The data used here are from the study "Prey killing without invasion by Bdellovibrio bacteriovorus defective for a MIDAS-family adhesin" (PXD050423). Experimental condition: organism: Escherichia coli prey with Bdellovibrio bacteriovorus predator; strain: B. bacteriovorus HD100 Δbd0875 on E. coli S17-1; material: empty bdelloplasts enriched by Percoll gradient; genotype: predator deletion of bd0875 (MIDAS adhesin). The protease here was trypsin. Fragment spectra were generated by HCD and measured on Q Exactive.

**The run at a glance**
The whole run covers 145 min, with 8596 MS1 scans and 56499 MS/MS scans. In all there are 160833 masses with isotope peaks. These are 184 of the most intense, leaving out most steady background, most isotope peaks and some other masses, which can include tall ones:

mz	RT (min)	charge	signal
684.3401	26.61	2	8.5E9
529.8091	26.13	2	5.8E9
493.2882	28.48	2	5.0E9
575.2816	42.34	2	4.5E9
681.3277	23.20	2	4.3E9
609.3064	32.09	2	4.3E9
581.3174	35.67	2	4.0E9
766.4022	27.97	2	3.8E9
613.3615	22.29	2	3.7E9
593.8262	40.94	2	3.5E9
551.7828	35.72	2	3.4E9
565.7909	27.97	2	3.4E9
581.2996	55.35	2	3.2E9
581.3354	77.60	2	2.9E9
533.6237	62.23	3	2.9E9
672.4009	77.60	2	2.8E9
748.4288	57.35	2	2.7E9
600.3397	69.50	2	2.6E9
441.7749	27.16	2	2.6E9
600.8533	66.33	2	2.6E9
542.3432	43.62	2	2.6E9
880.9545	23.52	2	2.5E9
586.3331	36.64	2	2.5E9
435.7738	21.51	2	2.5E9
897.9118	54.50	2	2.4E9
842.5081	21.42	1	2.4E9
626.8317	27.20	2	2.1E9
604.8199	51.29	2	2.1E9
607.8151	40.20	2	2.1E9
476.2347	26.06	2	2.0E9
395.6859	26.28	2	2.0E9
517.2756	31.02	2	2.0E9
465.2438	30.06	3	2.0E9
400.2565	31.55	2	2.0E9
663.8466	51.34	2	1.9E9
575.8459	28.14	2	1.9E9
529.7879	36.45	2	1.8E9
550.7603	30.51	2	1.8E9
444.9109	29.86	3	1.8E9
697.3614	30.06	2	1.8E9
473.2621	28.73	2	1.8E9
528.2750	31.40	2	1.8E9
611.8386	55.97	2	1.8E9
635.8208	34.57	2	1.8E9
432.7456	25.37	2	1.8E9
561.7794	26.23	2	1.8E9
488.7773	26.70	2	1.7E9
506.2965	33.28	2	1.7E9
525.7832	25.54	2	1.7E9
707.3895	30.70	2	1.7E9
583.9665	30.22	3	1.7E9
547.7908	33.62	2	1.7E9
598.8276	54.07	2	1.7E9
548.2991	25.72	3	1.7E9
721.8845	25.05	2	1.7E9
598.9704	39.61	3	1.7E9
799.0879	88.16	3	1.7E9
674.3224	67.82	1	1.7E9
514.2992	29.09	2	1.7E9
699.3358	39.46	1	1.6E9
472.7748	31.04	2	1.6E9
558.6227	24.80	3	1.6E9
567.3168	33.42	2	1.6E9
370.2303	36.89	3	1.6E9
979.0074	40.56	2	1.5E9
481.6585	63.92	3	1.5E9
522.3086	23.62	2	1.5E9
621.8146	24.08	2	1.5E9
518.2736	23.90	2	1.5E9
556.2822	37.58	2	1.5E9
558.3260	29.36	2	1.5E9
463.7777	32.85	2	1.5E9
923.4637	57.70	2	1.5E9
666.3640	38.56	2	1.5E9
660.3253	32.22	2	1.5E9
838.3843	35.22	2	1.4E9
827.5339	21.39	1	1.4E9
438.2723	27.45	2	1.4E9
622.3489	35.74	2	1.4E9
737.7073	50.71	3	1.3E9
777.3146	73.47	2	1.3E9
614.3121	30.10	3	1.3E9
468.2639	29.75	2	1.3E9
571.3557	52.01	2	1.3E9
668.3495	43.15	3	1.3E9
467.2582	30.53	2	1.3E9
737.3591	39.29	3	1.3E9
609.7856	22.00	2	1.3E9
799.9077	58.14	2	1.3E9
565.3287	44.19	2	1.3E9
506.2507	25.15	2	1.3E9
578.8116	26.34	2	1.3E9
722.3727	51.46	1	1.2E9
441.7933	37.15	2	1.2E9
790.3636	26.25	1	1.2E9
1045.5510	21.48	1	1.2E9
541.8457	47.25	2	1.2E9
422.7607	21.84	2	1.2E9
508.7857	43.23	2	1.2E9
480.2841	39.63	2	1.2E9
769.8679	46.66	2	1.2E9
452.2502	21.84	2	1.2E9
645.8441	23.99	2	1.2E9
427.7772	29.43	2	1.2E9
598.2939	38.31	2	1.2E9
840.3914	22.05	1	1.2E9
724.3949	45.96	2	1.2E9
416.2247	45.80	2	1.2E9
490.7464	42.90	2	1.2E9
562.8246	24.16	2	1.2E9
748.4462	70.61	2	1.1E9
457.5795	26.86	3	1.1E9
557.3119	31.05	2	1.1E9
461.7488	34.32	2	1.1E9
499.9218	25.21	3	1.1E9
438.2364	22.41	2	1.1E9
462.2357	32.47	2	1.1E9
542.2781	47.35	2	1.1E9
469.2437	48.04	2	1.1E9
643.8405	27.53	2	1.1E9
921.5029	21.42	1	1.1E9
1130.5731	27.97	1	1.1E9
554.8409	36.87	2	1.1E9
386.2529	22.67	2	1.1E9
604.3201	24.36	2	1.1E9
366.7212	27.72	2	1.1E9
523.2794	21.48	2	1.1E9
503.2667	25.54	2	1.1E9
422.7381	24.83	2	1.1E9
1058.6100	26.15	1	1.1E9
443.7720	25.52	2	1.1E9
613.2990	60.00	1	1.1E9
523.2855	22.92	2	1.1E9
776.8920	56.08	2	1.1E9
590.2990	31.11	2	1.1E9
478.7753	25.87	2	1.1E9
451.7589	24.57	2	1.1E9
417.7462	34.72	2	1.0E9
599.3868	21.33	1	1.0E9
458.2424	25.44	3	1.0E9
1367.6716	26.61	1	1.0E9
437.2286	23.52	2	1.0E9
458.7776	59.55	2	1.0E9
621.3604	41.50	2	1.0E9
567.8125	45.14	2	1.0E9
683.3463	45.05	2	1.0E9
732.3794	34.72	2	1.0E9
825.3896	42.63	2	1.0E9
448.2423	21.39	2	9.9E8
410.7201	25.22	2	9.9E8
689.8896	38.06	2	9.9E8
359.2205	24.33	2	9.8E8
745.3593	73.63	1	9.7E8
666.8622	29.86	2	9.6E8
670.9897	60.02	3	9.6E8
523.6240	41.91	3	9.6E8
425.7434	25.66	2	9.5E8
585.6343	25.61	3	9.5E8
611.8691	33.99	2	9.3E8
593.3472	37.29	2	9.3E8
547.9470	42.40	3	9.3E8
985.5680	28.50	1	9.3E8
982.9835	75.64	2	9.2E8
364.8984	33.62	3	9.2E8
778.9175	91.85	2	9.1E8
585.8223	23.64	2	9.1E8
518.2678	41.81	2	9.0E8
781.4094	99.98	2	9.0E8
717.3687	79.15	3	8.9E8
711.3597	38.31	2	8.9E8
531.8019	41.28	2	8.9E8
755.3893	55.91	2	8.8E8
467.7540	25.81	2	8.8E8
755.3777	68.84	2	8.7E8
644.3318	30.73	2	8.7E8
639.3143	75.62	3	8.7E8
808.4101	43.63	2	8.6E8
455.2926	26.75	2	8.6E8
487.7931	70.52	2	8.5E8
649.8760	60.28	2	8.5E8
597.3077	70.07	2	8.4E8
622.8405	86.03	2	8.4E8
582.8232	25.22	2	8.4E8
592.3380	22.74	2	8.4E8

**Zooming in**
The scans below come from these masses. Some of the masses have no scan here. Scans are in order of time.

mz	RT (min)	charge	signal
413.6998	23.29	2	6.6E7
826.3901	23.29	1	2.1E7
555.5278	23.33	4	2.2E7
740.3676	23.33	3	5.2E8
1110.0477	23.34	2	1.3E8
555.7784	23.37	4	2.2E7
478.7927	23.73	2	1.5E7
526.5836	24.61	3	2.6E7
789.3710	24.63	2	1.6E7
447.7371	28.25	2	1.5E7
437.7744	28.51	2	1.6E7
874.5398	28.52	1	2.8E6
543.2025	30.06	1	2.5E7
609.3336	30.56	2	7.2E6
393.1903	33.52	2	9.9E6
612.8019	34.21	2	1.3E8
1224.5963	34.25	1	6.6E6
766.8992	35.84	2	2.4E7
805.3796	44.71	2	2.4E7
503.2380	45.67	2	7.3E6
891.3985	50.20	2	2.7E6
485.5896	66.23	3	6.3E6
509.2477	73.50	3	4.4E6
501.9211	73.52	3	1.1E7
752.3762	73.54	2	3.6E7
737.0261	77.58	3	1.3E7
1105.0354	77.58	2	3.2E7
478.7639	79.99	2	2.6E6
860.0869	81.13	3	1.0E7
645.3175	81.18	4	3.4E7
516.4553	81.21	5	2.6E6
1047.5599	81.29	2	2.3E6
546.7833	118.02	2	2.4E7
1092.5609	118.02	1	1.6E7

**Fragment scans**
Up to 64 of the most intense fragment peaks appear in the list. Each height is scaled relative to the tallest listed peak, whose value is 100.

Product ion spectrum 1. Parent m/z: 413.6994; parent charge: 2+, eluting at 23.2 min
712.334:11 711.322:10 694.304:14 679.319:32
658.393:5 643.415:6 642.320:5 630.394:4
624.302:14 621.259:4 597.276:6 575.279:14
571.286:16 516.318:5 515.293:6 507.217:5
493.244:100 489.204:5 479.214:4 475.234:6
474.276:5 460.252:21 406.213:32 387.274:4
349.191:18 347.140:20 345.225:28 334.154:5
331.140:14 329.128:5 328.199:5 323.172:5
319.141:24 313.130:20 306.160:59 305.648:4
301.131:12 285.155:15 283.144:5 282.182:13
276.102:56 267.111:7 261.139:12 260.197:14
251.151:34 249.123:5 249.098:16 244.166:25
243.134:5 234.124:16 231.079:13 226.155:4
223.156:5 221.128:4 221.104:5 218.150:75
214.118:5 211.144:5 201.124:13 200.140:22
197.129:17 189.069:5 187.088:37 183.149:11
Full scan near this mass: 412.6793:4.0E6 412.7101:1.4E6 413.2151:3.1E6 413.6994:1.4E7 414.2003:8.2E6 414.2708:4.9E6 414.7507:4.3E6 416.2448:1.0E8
Rank 1: FWSGMAK (prob. 99%)
Assigned peaks:
218.150	y2
349.191	y3
406.213	y4
493.244	y5
679.319	y6
334.154	b2
200.140	y2-18
201.124	y2-17
475.234	y5-18
306.160	a2
276.102	internal-SGM
313.130	internal-WSG-18
331.140	internal-WSG
347.140	internal-SGMA

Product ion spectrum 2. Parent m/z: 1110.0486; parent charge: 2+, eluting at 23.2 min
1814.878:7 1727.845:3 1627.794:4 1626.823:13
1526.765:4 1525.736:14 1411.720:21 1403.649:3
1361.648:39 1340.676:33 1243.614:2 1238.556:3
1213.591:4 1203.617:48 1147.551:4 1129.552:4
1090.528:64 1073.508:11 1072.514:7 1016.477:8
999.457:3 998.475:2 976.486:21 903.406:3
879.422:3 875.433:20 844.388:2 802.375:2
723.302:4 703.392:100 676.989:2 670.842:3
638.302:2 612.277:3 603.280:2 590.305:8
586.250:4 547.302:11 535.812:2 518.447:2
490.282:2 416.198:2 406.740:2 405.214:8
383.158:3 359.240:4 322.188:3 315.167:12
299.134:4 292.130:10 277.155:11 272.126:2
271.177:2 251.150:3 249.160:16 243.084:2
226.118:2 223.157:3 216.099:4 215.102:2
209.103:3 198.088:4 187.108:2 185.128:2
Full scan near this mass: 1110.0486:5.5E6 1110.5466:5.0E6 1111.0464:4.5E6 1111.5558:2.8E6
Rank 1: IYQSTTNAHINTGDGVGMAIR (prob. 99%)
Assigned peaks:
359.240	y3
490.282	y4
547.302	y5
703.392	y7
875.433	y9
976.486	y10
1090.528	y11
1203.617	y12
1340.676	y13
670.842	y13^2+
1411.720	y14
1525.736	y15
1626.823	y16
1727.845	y17
1814.878	y18
277.155	b2
405.214	b3
879.422	b8
1016.477	b9
1129.552	b10
1243.614	b11
271.177	y2-17
1072.514	y11-18
1073.508	y11-17
998.475	b9-18
999.457	b9-17
249.160	a2
185.128	internal-AI
198.088	internal-QS-18
209.103	internal-AH
216.099	internal-QS
223.157	internal-HI-28
251.150	internal-HI
272.126	internal-DGV
292.130	internal-YQ
322.188	internal-AHI

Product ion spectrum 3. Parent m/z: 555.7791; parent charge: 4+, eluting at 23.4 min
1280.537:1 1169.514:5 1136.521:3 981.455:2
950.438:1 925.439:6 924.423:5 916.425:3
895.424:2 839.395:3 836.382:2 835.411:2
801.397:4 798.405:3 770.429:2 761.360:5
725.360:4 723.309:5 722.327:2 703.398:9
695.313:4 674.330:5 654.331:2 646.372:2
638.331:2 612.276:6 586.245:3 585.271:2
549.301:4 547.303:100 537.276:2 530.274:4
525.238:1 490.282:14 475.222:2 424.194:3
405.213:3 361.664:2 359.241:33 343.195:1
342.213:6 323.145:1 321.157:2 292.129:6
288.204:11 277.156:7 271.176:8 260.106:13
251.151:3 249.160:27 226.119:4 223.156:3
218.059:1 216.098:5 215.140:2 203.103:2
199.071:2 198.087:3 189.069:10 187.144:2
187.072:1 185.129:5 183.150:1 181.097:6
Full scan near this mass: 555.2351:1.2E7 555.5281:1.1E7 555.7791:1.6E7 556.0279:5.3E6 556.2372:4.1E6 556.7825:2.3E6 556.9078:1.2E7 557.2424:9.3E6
Rank 1: IYQSTTNAHINTGDGVGMAIR selected as M+1 (prob. 90%)
Assigned peaks:
288.204	y2
359.241	y3
490.282	y4
547.303	y5
646.372	y6
703.398	y7
277.156	b2
405.213	b3
271.176	y2-17
342.213	y3-17
530.274	y5-17
801.397	y8-17
475.222	b4-17
249.160	a2
185.129	internal-AI
189.069	internal-GM
198.087	internal-QS-18
203.103	internal-TT
216.098	internal-QS
223.156	internal-HI-28
251.151	internal-HI
260.106	internal-GMA
292.129	internal-YQ
323.145	internal-NAH
424.194	internal-TNAH

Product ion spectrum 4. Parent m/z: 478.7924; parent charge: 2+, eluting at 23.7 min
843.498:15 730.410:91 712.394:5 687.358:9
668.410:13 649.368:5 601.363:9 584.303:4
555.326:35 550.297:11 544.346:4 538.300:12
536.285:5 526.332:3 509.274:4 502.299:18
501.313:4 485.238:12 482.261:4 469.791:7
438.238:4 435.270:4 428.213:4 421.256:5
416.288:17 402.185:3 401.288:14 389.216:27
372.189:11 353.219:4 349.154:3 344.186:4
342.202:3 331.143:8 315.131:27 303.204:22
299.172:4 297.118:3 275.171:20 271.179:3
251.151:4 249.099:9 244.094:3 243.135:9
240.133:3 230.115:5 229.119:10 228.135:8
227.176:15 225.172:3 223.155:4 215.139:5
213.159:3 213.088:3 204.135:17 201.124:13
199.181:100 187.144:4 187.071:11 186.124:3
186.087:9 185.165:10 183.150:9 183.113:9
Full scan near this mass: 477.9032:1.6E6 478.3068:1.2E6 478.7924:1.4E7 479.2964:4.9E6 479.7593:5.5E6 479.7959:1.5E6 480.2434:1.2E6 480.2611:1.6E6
Rank 1: IIEVINAGK (prob. 99%)
Assigned peaks:
204.135	y2
275.171	y3
389.216	y4
502.299	y5
601.363	y6
730.410	y7
843.498	y8
227.176	b2
186.124	y2-18
372.189	y4-17
712.394	y7-18
199.181	a2
469.791	precursor-18^2+
185.165	internal-VI-28
186.087	internal-NA
201.124	internal-EV-28
213.159	internal-VI
215.139	internal-IE-28
228.135	internal-IN
229.119	internal-EV
243.135	internal-IE
299.172	internal-INA
342.202	internal-IEV

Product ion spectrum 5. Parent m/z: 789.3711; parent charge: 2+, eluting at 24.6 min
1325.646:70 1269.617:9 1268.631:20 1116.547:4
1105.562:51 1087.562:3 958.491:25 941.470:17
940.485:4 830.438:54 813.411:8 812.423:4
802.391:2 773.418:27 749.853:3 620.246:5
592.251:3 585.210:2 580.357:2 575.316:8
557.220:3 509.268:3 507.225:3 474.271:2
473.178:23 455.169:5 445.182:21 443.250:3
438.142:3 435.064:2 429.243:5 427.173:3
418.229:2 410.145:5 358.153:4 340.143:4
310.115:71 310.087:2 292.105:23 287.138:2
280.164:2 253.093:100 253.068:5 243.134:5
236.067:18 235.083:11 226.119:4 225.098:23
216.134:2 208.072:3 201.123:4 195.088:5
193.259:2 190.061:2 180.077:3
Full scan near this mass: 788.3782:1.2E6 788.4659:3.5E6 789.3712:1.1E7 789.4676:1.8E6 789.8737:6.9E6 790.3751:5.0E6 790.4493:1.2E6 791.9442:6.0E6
Rank 1: DHGYFQGPTTGLER (prob. 99%)
Assigned peaks:
474.271	y4
575.316	y5
773.418	y7
830.438	y8
958.491	y9
1105.562	y10
1268.631	y11
1325.646	y12
253.093	b2
310.115	b3
473.178	b4
620.246	b5
287.138	y2-17
812.423	y8-18
813.411	y8-17
940.485	y9-18
941.470	y9-17
1087.562	y10-18
235.083	b2-18
292.105	b3-18
455.169	b4-18
225.098	a2
445.182	a4
592.251	a5
195.088	internal-HG
243.134	internal-LE
358.153	internal-HGY

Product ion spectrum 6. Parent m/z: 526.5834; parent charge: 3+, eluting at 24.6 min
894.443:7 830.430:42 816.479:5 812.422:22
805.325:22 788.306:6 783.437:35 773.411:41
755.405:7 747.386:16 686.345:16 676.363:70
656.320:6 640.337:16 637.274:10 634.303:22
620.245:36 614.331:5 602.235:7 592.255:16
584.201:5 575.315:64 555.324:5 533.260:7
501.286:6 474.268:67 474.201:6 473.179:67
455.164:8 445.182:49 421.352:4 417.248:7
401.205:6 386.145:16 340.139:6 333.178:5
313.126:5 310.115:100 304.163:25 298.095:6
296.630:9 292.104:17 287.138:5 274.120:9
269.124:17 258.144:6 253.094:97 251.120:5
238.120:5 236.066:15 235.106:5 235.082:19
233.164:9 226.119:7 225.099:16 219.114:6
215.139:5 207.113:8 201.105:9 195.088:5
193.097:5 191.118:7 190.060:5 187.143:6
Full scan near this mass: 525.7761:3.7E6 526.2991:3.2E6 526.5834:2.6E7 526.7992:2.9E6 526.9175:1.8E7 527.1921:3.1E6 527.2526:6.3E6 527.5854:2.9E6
The same neutral mass as scan 5, at another charge and at about the same time. Recurring here: scan 5's b2, b3, b4, b5, y4, y5, y7 and y8.
Rank 1: DHGYFQGPTTGLER (prob. 99%)
Assigned peaks:
304.163	y2
417.248	y3
474.268	y4
575.315	y5
676.363	y6
773.411	y7
830.430	y8
253.094	b2
310.115	b3
473.179	b4
620.245	b5
805.325	b7
287.138	y2-17
755.405	y7-18
812.422	y8-18
235.082	b2-18
292.104	b3-18
455.164	b4-18
602.235	b5-18
788.306	b7-17
225.099	a2
445.182	a4
592.255	a5
195.088	internal-HG
401.205	internal-TGLE

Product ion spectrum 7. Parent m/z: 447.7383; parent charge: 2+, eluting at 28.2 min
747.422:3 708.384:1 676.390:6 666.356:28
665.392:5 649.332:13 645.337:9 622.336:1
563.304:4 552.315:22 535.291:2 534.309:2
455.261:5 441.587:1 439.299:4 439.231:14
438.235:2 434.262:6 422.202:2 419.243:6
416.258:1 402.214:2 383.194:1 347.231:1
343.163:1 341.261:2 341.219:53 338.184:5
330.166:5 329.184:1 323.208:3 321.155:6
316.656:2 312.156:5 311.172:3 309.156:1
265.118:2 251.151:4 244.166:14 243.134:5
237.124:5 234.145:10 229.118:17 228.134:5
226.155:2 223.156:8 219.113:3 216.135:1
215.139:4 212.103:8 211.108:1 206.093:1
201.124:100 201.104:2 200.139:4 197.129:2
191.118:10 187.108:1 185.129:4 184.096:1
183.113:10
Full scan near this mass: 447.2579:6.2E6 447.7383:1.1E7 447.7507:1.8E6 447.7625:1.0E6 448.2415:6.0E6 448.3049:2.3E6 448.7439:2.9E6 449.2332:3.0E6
Rank 1: DLNLTYR (prob. 95%)
Assigned peaks:
338.184	y2
439.231	y3
552.315	y4
666.356	y5
229.118	b2
343.163	b3
321.155	y2-17
422.202	y3-17
534.309	y4-18
535.291	y4-17
649.332	y5-17
211.108	b2-18
438.235	b4-18
201.124	a2
197.129	internal-LT-18
200.139	internal-LN-28
215.139	internal-LT
228.134	internal-LN
237.124	internal-TY-28
265.118	internal-TY
311.172	internal-NLT-18
329.184	internal-NLT
341.219	internal-LNL

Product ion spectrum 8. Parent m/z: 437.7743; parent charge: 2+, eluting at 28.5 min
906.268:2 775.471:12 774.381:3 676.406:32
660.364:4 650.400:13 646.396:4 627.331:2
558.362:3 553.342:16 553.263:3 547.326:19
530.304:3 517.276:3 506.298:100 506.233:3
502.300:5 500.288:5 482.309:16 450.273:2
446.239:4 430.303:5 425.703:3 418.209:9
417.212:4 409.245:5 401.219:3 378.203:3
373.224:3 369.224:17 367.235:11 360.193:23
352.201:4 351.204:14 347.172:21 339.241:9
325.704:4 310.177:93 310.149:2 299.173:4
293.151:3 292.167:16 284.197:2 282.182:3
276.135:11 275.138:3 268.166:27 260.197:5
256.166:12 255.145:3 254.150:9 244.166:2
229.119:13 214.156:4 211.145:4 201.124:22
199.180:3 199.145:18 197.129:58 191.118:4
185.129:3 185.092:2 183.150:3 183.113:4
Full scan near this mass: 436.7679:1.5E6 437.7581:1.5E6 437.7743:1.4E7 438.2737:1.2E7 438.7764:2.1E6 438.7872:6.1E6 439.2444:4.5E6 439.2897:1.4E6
Rank 1: VVGLPVYK (prob. 99%)
Assigned peaks:
310.177	y2
409.245	y3
506.298	y4
676.406	y6
775.471	y7
199.145	b2
256.166	b3
292.167	y2-18
293.151	y2-17
268.166	internal-GLP
360.193	internal-PVY
367.235	internal-VGLP
Looks chimeric with: VAFQAVIK, 2+, precursor 438.27. Ions: y2 260.197, y4 430.303, b4 446.239, b5 517.276, y5 558.362

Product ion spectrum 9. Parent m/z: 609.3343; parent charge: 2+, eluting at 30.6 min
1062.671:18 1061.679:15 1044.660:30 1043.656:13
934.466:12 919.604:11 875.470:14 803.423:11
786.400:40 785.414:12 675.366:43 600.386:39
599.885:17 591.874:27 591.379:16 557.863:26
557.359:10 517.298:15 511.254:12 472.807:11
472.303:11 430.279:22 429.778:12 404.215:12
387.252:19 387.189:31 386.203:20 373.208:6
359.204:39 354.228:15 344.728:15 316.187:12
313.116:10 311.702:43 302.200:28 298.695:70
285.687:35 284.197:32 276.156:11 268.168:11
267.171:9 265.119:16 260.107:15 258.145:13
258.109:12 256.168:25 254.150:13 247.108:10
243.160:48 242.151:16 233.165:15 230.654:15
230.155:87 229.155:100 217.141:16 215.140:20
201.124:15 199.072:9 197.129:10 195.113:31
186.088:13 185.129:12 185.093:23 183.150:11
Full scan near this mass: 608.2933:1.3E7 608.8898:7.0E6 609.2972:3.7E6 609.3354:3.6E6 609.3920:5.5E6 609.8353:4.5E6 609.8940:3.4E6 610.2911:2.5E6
Rank 1: LGLMQGTLQEK (prob. 99%)
Assigned peaks:
276.156	y2
404.215	y3
517.298	y4
675.366	y6
803.423	y7
934.466	y8
284.197	b3
258.145	y2-18
386.203	y3-18
387.189	y3-17
785.414	y7-18
786.400	y7-17

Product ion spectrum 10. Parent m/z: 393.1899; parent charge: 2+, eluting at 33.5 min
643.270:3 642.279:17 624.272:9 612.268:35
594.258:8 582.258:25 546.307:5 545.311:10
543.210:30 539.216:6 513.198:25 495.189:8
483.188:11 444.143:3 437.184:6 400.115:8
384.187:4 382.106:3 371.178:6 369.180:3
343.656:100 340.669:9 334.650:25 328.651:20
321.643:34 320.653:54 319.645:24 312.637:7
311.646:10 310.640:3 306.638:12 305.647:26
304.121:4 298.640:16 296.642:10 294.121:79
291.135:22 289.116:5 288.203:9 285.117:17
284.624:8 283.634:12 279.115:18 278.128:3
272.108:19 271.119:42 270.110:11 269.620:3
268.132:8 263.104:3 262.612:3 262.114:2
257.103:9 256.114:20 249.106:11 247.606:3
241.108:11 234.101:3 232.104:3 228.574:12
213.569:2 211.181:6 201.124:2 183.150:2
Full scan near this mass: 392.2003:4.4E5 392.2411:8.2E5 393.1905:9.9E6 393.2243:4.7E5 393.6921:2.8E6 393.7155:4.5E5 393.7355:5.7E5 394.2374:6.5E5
Rank 1: not identified

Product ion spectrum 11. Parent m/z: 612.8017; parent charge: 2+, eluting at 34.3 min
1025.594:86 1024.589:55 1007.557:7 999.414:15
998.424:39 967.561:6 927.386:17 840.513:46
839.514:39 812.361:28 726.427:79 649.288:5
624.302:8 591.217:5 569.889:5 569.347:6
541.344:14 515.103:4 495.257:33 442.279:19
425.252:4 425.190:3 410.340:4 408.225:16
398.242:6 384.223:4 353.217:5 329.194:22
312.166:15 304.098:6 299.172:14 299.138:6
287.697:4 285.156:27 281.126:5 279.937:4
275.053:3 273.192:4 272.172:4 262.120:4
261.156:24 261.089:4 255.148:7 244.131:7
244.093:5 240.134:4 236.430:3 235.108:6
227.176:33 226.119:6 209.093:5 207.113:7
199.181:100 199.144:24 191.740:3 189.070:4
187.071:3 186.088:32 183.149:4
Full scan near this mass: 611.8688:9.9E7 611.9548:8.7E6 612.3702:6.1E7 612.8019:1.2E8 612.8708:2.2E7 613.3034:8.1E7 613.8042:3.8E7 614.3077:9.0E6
Rank 1: LLADGMESFNK (prob. 99%)
Assigned peaks:
261.156	y2
408.225	y3
495.257	y4
624.302	y5
812.361	y7
927.386	y8
998.424	y9
227.176	b2
244.131	y2-17
199.181	a2
244.093	internal-ADG
304.098	internal-DGM
Looks chimeric with: VVGQLGQVLGPR, 2+, precursor 611.87. Ions: b2 199.144, y2 272.172, y3 329.194, b4 384.223, y4 442.279, y5 541.344, y7 726.427, y8 839.514, y10 1024.589

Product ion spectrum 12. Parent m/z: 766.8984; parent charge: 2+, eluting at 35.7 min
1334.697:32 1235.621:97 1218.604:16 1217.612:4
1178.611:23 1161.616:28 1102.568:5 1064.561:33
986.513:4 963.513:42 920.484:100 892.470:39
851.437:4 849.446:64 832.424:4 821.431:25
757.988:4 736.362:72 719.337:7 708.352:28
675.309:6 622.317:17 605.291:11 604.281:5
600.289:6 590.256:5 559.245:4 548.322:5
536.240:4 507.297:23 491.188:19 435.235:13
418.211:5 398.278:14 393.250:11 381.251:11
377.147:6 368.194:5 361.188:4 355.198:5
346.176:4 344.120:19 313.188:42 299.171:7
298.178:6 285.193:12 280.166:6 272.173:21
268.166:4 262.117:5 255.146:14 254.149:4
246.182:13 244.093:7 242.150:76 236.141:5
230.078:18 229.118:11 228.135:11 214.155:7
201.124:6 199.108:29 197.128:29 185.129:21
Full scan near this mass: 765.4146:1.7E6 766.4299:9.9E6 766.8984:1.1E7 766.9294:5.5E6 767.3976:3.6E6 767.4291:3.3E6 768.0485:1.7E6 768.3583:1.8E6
Rank 1: TPVGNTAAIC(cam)IYPR (prob. 99%)
Assigned peaks:
272.173	y2
435.235	y3
548.322	y4
708.352	y5
821.431	y6
892.470	y7
963.513	y8
1064.561	y9
1178.611	y10
1235.621	y11
1334.697	y12
199.108	b2
298.178	b3
355.198	b4
255.146	y2-17
418.211	y3-17
1217.612	y11-18
1218.604	y11-17
280.166	b3-18
254.149	internal-PVG
368.194	internal-PVGN

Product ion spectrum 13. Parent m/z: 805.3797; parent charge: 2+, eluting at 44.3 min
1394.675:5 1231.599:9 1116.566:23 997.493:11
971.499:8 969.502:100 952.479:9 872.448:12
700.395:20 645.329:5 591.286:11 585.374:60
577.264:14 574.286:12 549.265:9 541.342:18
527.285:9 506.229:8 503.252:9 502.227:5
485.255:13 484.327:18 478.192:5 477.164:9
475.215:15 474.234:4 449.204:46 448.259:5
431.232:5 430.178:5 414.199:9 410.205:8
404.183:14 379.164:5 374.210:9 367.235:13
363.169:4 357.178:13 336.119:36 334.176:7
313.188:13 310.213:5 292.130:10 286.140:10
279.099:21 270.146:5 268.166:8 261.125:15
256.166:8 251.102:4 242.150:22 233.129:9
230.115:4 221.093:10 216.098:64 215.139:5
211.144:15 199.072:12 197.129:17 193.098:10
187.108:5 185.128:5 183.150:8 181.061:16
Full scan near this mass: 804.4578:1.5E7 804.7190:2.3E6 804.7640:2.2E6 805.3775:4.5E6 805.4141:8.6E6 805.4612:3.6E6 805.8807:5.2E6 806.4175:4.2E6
Rank 1: SQYDFPGDDTPIVR (prob. 99%)
Assigned peaks:
484.327	y4
585.374	y5
700.395	y6
872.448	y8
969.502	y9
485.255	y9^2+
1116.566	y10
1231.599	y11
1394.675	y12
216.098	b2
379.164	b3
952.479	y9-17
199.072	b2-17
477.164	b4-17
310.213	internal-PIV

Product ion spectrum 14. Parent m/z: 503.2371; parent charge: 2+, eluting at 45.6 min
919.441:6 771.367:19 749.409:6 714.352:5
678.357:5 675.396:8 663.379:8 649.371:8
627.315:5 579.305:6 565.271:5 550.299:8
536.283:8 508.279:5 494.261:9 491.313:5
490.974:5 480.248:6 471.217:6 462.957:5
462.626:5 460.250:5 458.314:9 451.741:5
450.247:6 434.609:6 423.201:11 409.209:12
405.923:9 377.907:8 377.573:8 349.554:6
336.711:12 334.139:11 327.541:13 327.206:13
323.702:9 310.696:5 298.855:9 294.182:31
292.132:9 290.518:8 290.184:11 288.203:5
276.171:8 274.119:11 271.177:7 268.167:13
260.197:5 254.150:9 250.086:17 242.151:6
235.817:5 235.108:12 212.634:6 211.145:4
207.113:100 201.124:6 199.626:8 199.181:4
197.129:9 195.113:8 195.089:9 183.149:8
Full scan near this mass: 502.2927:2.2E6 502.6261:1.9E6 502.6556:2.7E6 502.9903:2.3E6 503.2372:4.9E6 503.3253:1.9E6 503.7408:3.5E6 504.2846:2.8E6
Rank 1: SFGSFADFK (prob. 99%)
Assigned peaks:
294.182	y2
409.209	y3
480.248	y4
627.315	y5
714.352	y6
771.367	y7
235.108	b2
292.132	b3
276.171	y2-18
274.119	b3-18
207.113	a2
334.139	internal-FAD

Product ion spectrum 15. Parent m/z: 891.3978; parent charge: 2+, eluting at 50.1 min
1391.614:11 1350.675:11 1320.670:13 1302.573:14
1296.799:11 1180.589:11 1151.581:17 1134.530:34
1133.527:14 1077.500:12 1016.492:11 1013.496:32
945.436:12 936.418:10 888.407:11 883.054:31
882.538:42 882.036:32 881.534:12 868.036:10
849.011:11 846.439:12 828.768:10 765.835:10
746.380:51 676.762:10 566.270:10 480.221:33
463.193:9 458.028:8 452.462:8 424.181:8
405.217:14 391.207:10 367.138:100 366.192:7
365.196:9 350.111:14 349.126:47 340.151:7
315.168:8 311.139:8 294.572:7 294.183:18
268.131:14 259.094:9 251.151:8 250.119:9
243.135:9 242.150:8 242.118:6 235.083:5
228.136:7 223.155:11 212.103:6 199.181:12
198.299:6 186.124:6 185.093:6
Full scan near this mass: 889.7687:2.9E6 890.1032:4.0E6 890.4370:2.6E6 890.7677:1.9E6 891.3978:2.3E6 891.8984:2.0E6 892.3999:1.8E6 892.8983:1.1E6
Rank 1: DNHLLEDYTEEEFK (prob. 80%) or anything else (prob. 20%)
Assigned peaks:
294.183	y2
945.436	y7
1302.573	y10
367.138	b3
480.221	b4
405.217	y3-18
349.126	b3-18
350.111	b3-17
463.193	b4-17
365.196	internal-NHL

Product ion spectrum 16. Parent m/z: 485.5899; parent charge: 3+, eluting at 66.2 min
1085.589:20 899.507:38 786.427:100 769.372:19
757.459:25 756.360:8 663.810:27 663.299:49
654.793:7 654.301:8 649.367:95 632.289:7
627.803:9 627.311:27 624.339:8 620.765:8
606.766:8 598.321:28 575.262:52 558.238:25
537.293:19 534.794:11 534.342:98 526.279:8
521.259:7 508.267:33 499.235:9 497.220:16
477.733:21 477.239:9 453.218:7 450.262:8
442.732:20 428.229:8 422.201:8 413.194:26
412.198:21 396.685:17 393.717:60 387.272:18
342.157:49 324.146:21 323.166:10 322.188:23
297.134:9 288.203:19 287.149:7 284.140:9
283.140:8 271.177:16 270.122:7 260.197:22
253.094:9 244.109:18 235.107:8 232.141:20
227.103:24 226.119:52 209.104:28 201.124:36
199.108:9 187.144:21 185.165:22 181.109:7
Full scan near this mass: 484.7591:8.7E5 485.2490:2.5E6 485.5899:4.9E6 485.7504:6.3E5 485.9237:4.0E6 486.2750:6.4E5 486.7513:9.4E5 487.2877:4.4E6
Rank 1: SGPQWLHDFVLR (prob. 99%)
Assigned peaks:
288.203	y2
387.272	y3
534.342	y4
649.367	y5
786.427	y6
393.717	y6^2+
899.507	y7
450.262	y7^2+
1085.589	y8
271.177	y2-17
598.321	y9-18^2+
283.140	internal-GPQ
412.198	internal-PQW
428.229	internal-QWL

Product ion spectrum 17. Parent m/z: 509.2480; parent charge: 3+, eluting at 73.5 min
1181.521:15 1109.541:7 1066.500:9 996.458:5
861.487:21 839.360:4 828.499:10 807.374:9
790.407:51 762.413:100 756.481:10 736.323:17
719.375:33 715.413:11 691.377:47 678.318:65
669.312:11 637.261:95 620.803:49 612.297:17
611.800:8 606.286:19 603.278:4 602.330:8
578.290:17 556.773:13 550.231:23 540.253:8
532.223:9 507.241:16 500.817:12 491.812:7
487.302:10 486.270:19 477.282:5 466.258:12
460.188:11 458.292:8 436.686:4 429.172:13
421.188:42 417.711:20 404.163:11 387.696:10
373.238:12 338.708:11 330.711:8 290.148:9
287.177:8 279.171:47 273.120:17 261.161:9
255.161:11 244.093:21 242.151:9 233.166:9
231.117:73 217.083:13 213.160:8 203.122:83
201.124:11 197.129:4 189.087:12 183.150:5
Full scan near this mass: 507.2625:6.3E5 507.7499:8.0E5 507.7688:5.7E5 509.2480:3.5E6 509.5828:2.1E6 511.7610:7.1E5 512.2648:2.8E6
Rank 1: unidentified

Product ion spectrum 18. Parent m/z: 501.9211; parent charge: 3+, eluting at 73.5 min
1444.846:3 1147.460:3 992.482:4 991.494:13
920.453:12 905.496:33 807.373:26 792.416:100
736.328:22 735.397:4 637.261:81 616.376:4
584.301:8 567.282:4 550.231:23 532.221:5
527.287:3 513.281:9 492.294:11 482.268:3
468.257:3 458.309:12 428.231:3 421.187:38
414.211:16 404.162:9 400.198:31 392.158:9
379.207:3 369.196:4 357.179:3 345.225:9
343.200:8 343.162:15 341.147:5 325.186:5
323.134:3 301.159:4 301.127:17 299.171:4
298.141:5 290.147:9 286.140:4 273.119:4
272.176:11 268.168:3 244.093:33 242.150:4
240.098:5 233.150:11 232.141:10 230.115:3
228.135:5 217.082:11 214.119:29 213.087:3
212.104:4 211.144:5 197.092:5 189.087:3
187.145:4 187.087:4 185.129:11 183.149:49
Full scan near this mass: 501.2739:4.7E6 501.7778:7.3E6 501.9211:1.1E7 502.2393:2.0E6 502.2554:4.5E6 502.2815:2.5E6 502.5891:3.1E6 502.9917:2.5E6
Rank 1: GIDQVALAVSEMDR (prob. 99%)
Assigned peaks:
290.147	y2
421.187	y3
550.231	y4
637.261	y5
736.328	y6
807.373	y7
920.453	y8
991.494	y9
286.140	b3
584.301	b6
273.119	y2-17
404.162	y3-17
532.221	y4-18
567.282	b6-17
299.171	internal-QVA
343.162	internal-DQV
357.179	internal-IDQ

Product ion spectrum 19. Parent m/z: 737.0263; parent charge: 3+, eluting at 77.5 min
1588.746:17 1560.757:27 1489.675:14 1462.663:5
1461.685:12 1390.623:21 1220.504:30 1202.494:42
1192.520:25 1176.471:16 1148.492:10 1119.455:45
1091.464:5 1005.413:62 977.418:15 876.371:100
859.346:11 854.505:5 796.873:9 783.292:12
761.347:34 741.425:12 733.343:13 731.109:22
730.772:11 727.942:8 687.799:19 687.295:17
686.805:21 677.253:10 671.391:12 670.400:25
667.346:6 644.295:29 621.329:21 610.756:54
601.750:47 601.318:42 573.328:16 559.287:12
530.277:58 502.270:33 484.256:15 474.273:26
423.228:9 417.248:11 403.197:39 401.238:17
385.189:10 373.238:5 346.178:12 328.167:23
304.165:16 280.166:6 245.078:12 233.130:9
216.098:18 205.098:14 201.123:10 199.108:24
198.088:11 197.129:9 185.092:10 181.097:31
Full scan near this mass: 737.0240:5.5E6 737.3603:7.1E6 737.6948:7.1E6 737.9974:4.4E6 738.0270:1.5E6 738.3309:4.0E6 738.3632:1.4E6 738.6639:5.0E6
Rank 1: RMIEAC(cam)DENTIGVVPTFGVT (prob. 99%)
Assigned peaks:
423.228	y4
621.329	y6
401.238	b3
201.123	b3^2+
530.277	b4
601.318	b5
761.347	b6
876.371	b7
1005.413	b8
1119.455	b9
1220.504	b10
610.756	b10^2+
1390.623	b12
1489.675	b13
1588.746	b14
859.346	b7-17
1202.494	b10-18
601.750	b10-18^2+
686.805	b12-18^2+
687.295	b12-17^2+
373.238	a3
977.418	a8
1091.464	a9
1192.520	a10
1461.685	a13
1560.757	a14
181.097	internal-PT-18
197.129	internal-VP
198.088	internal-NT-18
199.108	internal-PT
205.098	internal-FG
216.098	internal-NT
245.078	internal-DE
304.165	internal-FGV
328.167	internal-PTF-18
346.178	internal-PTF
403.197	internal-PTFG
502.270	internal-PTFGV
687.799	b12-17^2+ iso1

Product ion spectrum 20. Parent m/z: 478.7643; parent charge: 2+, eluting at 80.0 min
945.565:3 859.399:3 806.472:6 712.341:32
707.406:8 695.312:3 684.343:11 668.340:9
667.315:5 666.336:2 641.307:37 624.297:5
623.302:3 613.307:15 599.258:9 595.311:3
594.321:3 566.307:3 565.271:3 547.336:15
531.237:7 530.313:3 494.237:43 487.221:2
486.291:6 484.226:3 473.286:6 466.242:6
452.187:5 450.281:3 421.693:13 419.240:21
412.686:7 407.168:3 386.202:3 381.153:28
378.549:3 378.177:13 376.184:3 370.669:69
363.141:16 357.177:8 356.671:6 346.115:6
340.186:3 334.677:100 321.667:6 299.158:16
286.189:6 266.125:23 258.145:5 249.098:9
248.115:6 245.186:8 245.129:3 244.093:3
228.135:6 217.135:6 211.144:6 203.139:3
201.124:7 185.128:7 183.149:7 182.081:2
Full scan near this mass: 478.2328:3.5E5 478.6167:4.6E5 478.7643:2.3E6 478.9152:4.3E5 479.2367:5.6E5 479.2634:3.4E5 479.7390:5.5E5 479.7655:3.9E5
Rank 1: HQDLFAIL (prob. 95%)
Assigned peaks:
245.186	y2
266.125	b2
381.153	b3
494.237	b4
641.307	b5
712.341	b6
356.671	b6^2+
248.115	b2-18
249.098	b2-17
363.141	b3-18
695.312	b6-17
466.242	a4
613.307	a5
684.343	a6
357.177	internal-QDL
376.184	internal-DLF

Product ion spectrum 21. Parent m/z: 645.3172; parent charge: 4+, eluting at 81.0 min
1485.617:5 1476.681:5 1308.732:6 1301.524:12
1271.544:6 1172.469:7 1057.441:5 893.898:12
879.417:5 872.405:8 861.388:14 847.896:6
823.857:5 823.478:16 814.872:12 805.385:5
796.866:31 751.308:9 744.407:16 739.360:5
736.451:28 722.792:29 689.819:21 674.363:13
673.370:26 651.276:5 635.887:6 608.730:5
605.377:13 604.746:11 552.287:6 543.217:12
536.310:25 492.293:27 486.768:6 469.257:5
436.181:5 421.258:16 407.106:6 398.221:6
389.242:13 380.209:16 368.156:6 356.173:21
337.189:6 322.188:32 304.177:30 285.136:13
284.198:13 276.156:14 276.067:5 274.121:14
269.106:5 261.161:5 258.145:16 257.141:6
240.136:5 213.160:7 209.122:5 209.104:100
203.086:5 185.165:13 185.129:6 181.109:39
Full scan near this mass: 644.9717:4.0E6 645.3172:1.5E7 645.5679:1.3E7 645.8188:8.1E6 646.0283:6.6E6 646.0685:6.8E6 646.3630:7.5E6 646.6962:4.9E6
Rank 1: HAIVAITEHMC(cam)DVDELAHFIEK (prob. 99%)
Assigned peaks:
276.156	y2
389.242	y3
536.310	y4
673.370	y5
337.189	y5^2+
744.407	y6
872.405	y14^2+
209.104	b2
322.188	b3
421.258	b4
492.293	b5
605.377	b6
486.768	b9^2+
552.287	b10^2+
689.819	b12^2+
739.360	b13^2+
796.866	b14^2+
861.388	b15^2+
258.145	y2-18
304.177	b3-18
181.109	a2
185.129	internal-AI
185.165	internal-IV-28
213.160	internal-IV
257.141	internal-HF-28
261.161	internal-FI
269.106	internal-HM
276.067	internal-C(cam)D
284.198	internal-AIV
285.136	internal-HF
356.173	internal-AHF
368.156	internal-TEH
398.221	internal-HFI
407.106	internal-MC(cam)D
469.257	internal-LAHF

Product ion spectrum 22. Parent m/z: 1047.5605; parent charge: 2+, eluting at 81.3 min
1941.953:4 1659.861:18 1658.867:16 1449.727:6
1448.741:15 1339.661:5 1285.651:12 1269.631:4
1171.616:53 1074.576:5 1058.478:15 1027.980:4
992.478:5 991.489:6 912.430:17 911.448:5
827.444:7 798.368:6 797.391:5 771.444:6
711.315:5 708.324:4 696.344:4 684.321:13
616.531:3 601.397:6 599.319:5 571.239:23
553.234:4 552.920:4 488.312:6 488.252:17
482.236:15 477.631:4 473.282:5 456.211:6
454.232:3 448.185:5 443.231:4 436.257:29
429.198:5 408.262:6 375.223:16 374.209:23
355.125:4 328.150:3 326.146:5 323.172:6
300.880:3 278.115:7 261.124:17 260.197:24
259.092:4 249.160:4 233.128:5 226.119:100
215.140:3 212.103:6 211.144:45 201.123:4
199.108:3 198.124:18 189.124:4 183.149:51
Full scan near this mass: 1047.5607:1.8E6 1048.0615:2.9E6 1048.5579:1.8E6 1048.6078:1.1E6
Rank 1: PLPQPIYNPTEQDIIDLK (prob. 99%)
Assigned peaks:
260.197	y2
375.223	y3
488.312	y4
601.397	y5
1074.576	y9
1171.616	y10
1285.651	y11
1448.741	y12
1658.867	y14
211.144	b2
436.257	b4
827.444	y7-17
183.149	a2
408.262	a4
323.172	internal-PQP
328.150	internal-PTE
374.209	internal-PIY
456.211	internal-PTEQ
488.252	internal-PIYN
571.239	internal-PTEQD
599.319	internal-PQPIY
684.321	internal-PTEQDI
1659.861	y14 iso1

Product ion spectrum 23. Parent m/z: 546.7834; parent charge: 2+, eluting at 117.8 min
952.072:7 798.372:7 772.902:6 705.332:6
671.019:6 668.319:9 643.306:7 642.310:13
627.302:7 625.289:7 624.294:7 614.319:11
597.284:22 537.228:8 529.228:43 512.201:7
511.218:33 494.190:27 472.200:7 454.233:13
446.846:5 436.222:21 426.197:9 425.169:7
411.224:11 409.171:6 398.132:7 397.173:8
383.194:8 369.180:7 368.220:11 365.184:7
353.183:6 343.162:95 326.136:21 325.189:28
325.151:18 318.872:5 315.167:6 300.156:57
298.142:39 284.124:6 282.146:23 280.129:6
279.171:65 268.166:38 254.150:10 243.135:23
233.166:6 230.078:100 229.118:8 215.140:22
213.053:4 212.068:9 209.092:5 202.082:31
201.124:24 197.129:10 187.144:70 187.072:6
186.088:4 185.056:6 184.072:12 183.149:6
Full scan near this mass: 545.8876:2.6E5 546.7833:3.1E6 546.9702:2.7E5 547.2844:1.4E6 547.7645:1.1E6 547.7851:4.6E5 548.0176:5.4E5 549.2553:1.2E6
Rank 1: NDIEGLATLF (prob. 99%)
Assigned peaks:
279.171	y2
230.078	b2
343.162	b3
472.200	b4
529.228	b5
642.310	b6
212.068	b2-18
213.053	b2-17
325.151	b3-18
326.136	b3-17
511.218	b5-18
512.201	b5-17
624.294	b6-18
625.289	b6-17
202.082	a2
315.167	a3
614.319	a6
187.072	internal-EG
187.144	internal-TL-28
197.129	internal-TL-18
201.124	internal-DI-28
215.140	internal-TL
229.118	internal-DI
243.135	internal-IE
282.146	internal-IEG-18
300.156	internal-IEG

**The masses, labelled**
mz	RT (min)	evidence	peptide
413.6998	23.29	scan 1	FWSGMAK
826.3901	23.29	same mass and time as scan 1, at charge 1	FWSGMAK
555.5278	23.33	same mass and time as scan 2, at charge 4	IYQSTTNAHINTGDGVGMAIR
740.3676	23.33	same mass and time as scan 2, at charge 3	IYQSTTNAHINTGDGVGMAIR
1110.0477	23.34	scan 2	IYQSTTNAHINTGDGVGMAIR
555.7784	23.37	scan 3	IYQSTTNAHINTGDGVGMAIR selected as M+1
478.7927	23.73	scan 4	IIEVINAGK
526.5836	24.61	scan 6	DHGYFQGPTTGLER
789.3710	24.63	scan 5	DHGYFQGPTTGLER
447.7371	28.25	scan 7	DLNLTYR
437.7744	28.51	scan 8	VVGLPVYK
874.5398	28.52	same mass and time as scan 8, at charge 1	VVGLPVYK
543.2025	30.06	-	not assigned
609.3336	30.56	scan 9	LGLMQGTLQEK
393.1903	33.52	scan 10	not assigned
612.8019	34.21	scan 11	LLADGMESFNK
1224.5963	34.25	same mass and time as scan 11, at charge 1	LLADGMESFNK
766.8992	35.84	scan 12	TPVGNTAAIC(cam)IYPR
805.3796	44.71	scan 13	SQYDFPGDDTPIVR
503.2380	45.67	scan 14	SFGSFADFK
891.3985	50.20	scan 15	DNHLLEDYTEEEFK (uncertain)
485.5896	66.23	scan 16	SGPQWLHDFVLR
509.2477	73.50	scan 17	not assigned
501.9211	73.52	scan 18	GIDQVALAVSEMDR
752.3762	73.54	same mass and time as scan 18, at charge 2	GIDQVALAVSEMDR
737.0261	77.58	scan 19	RMIEAC(cam)DENTIGVVPTFGVT
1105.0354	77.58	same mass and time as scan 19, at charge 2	RMIEAC(cam)DENTIGVVPTFGVT
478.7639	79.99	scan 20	HQDLFAIL
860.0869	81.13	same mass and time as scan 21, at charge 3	HAIVAITEHMC(cam)DVDELAHFIEK
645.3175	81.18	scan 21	HAIVAITEHMC(cam)DVDELAHFIEK
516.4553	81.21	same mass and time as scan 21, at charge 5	HAIVAITEHMC(cam)DVDELAHFIEK
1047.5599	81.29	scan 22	PLPQPIYNPTEQDIIDLK
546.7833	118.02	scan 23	NDIEGLATLF
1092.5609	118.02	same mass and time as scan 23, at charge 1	NDIEGLATLF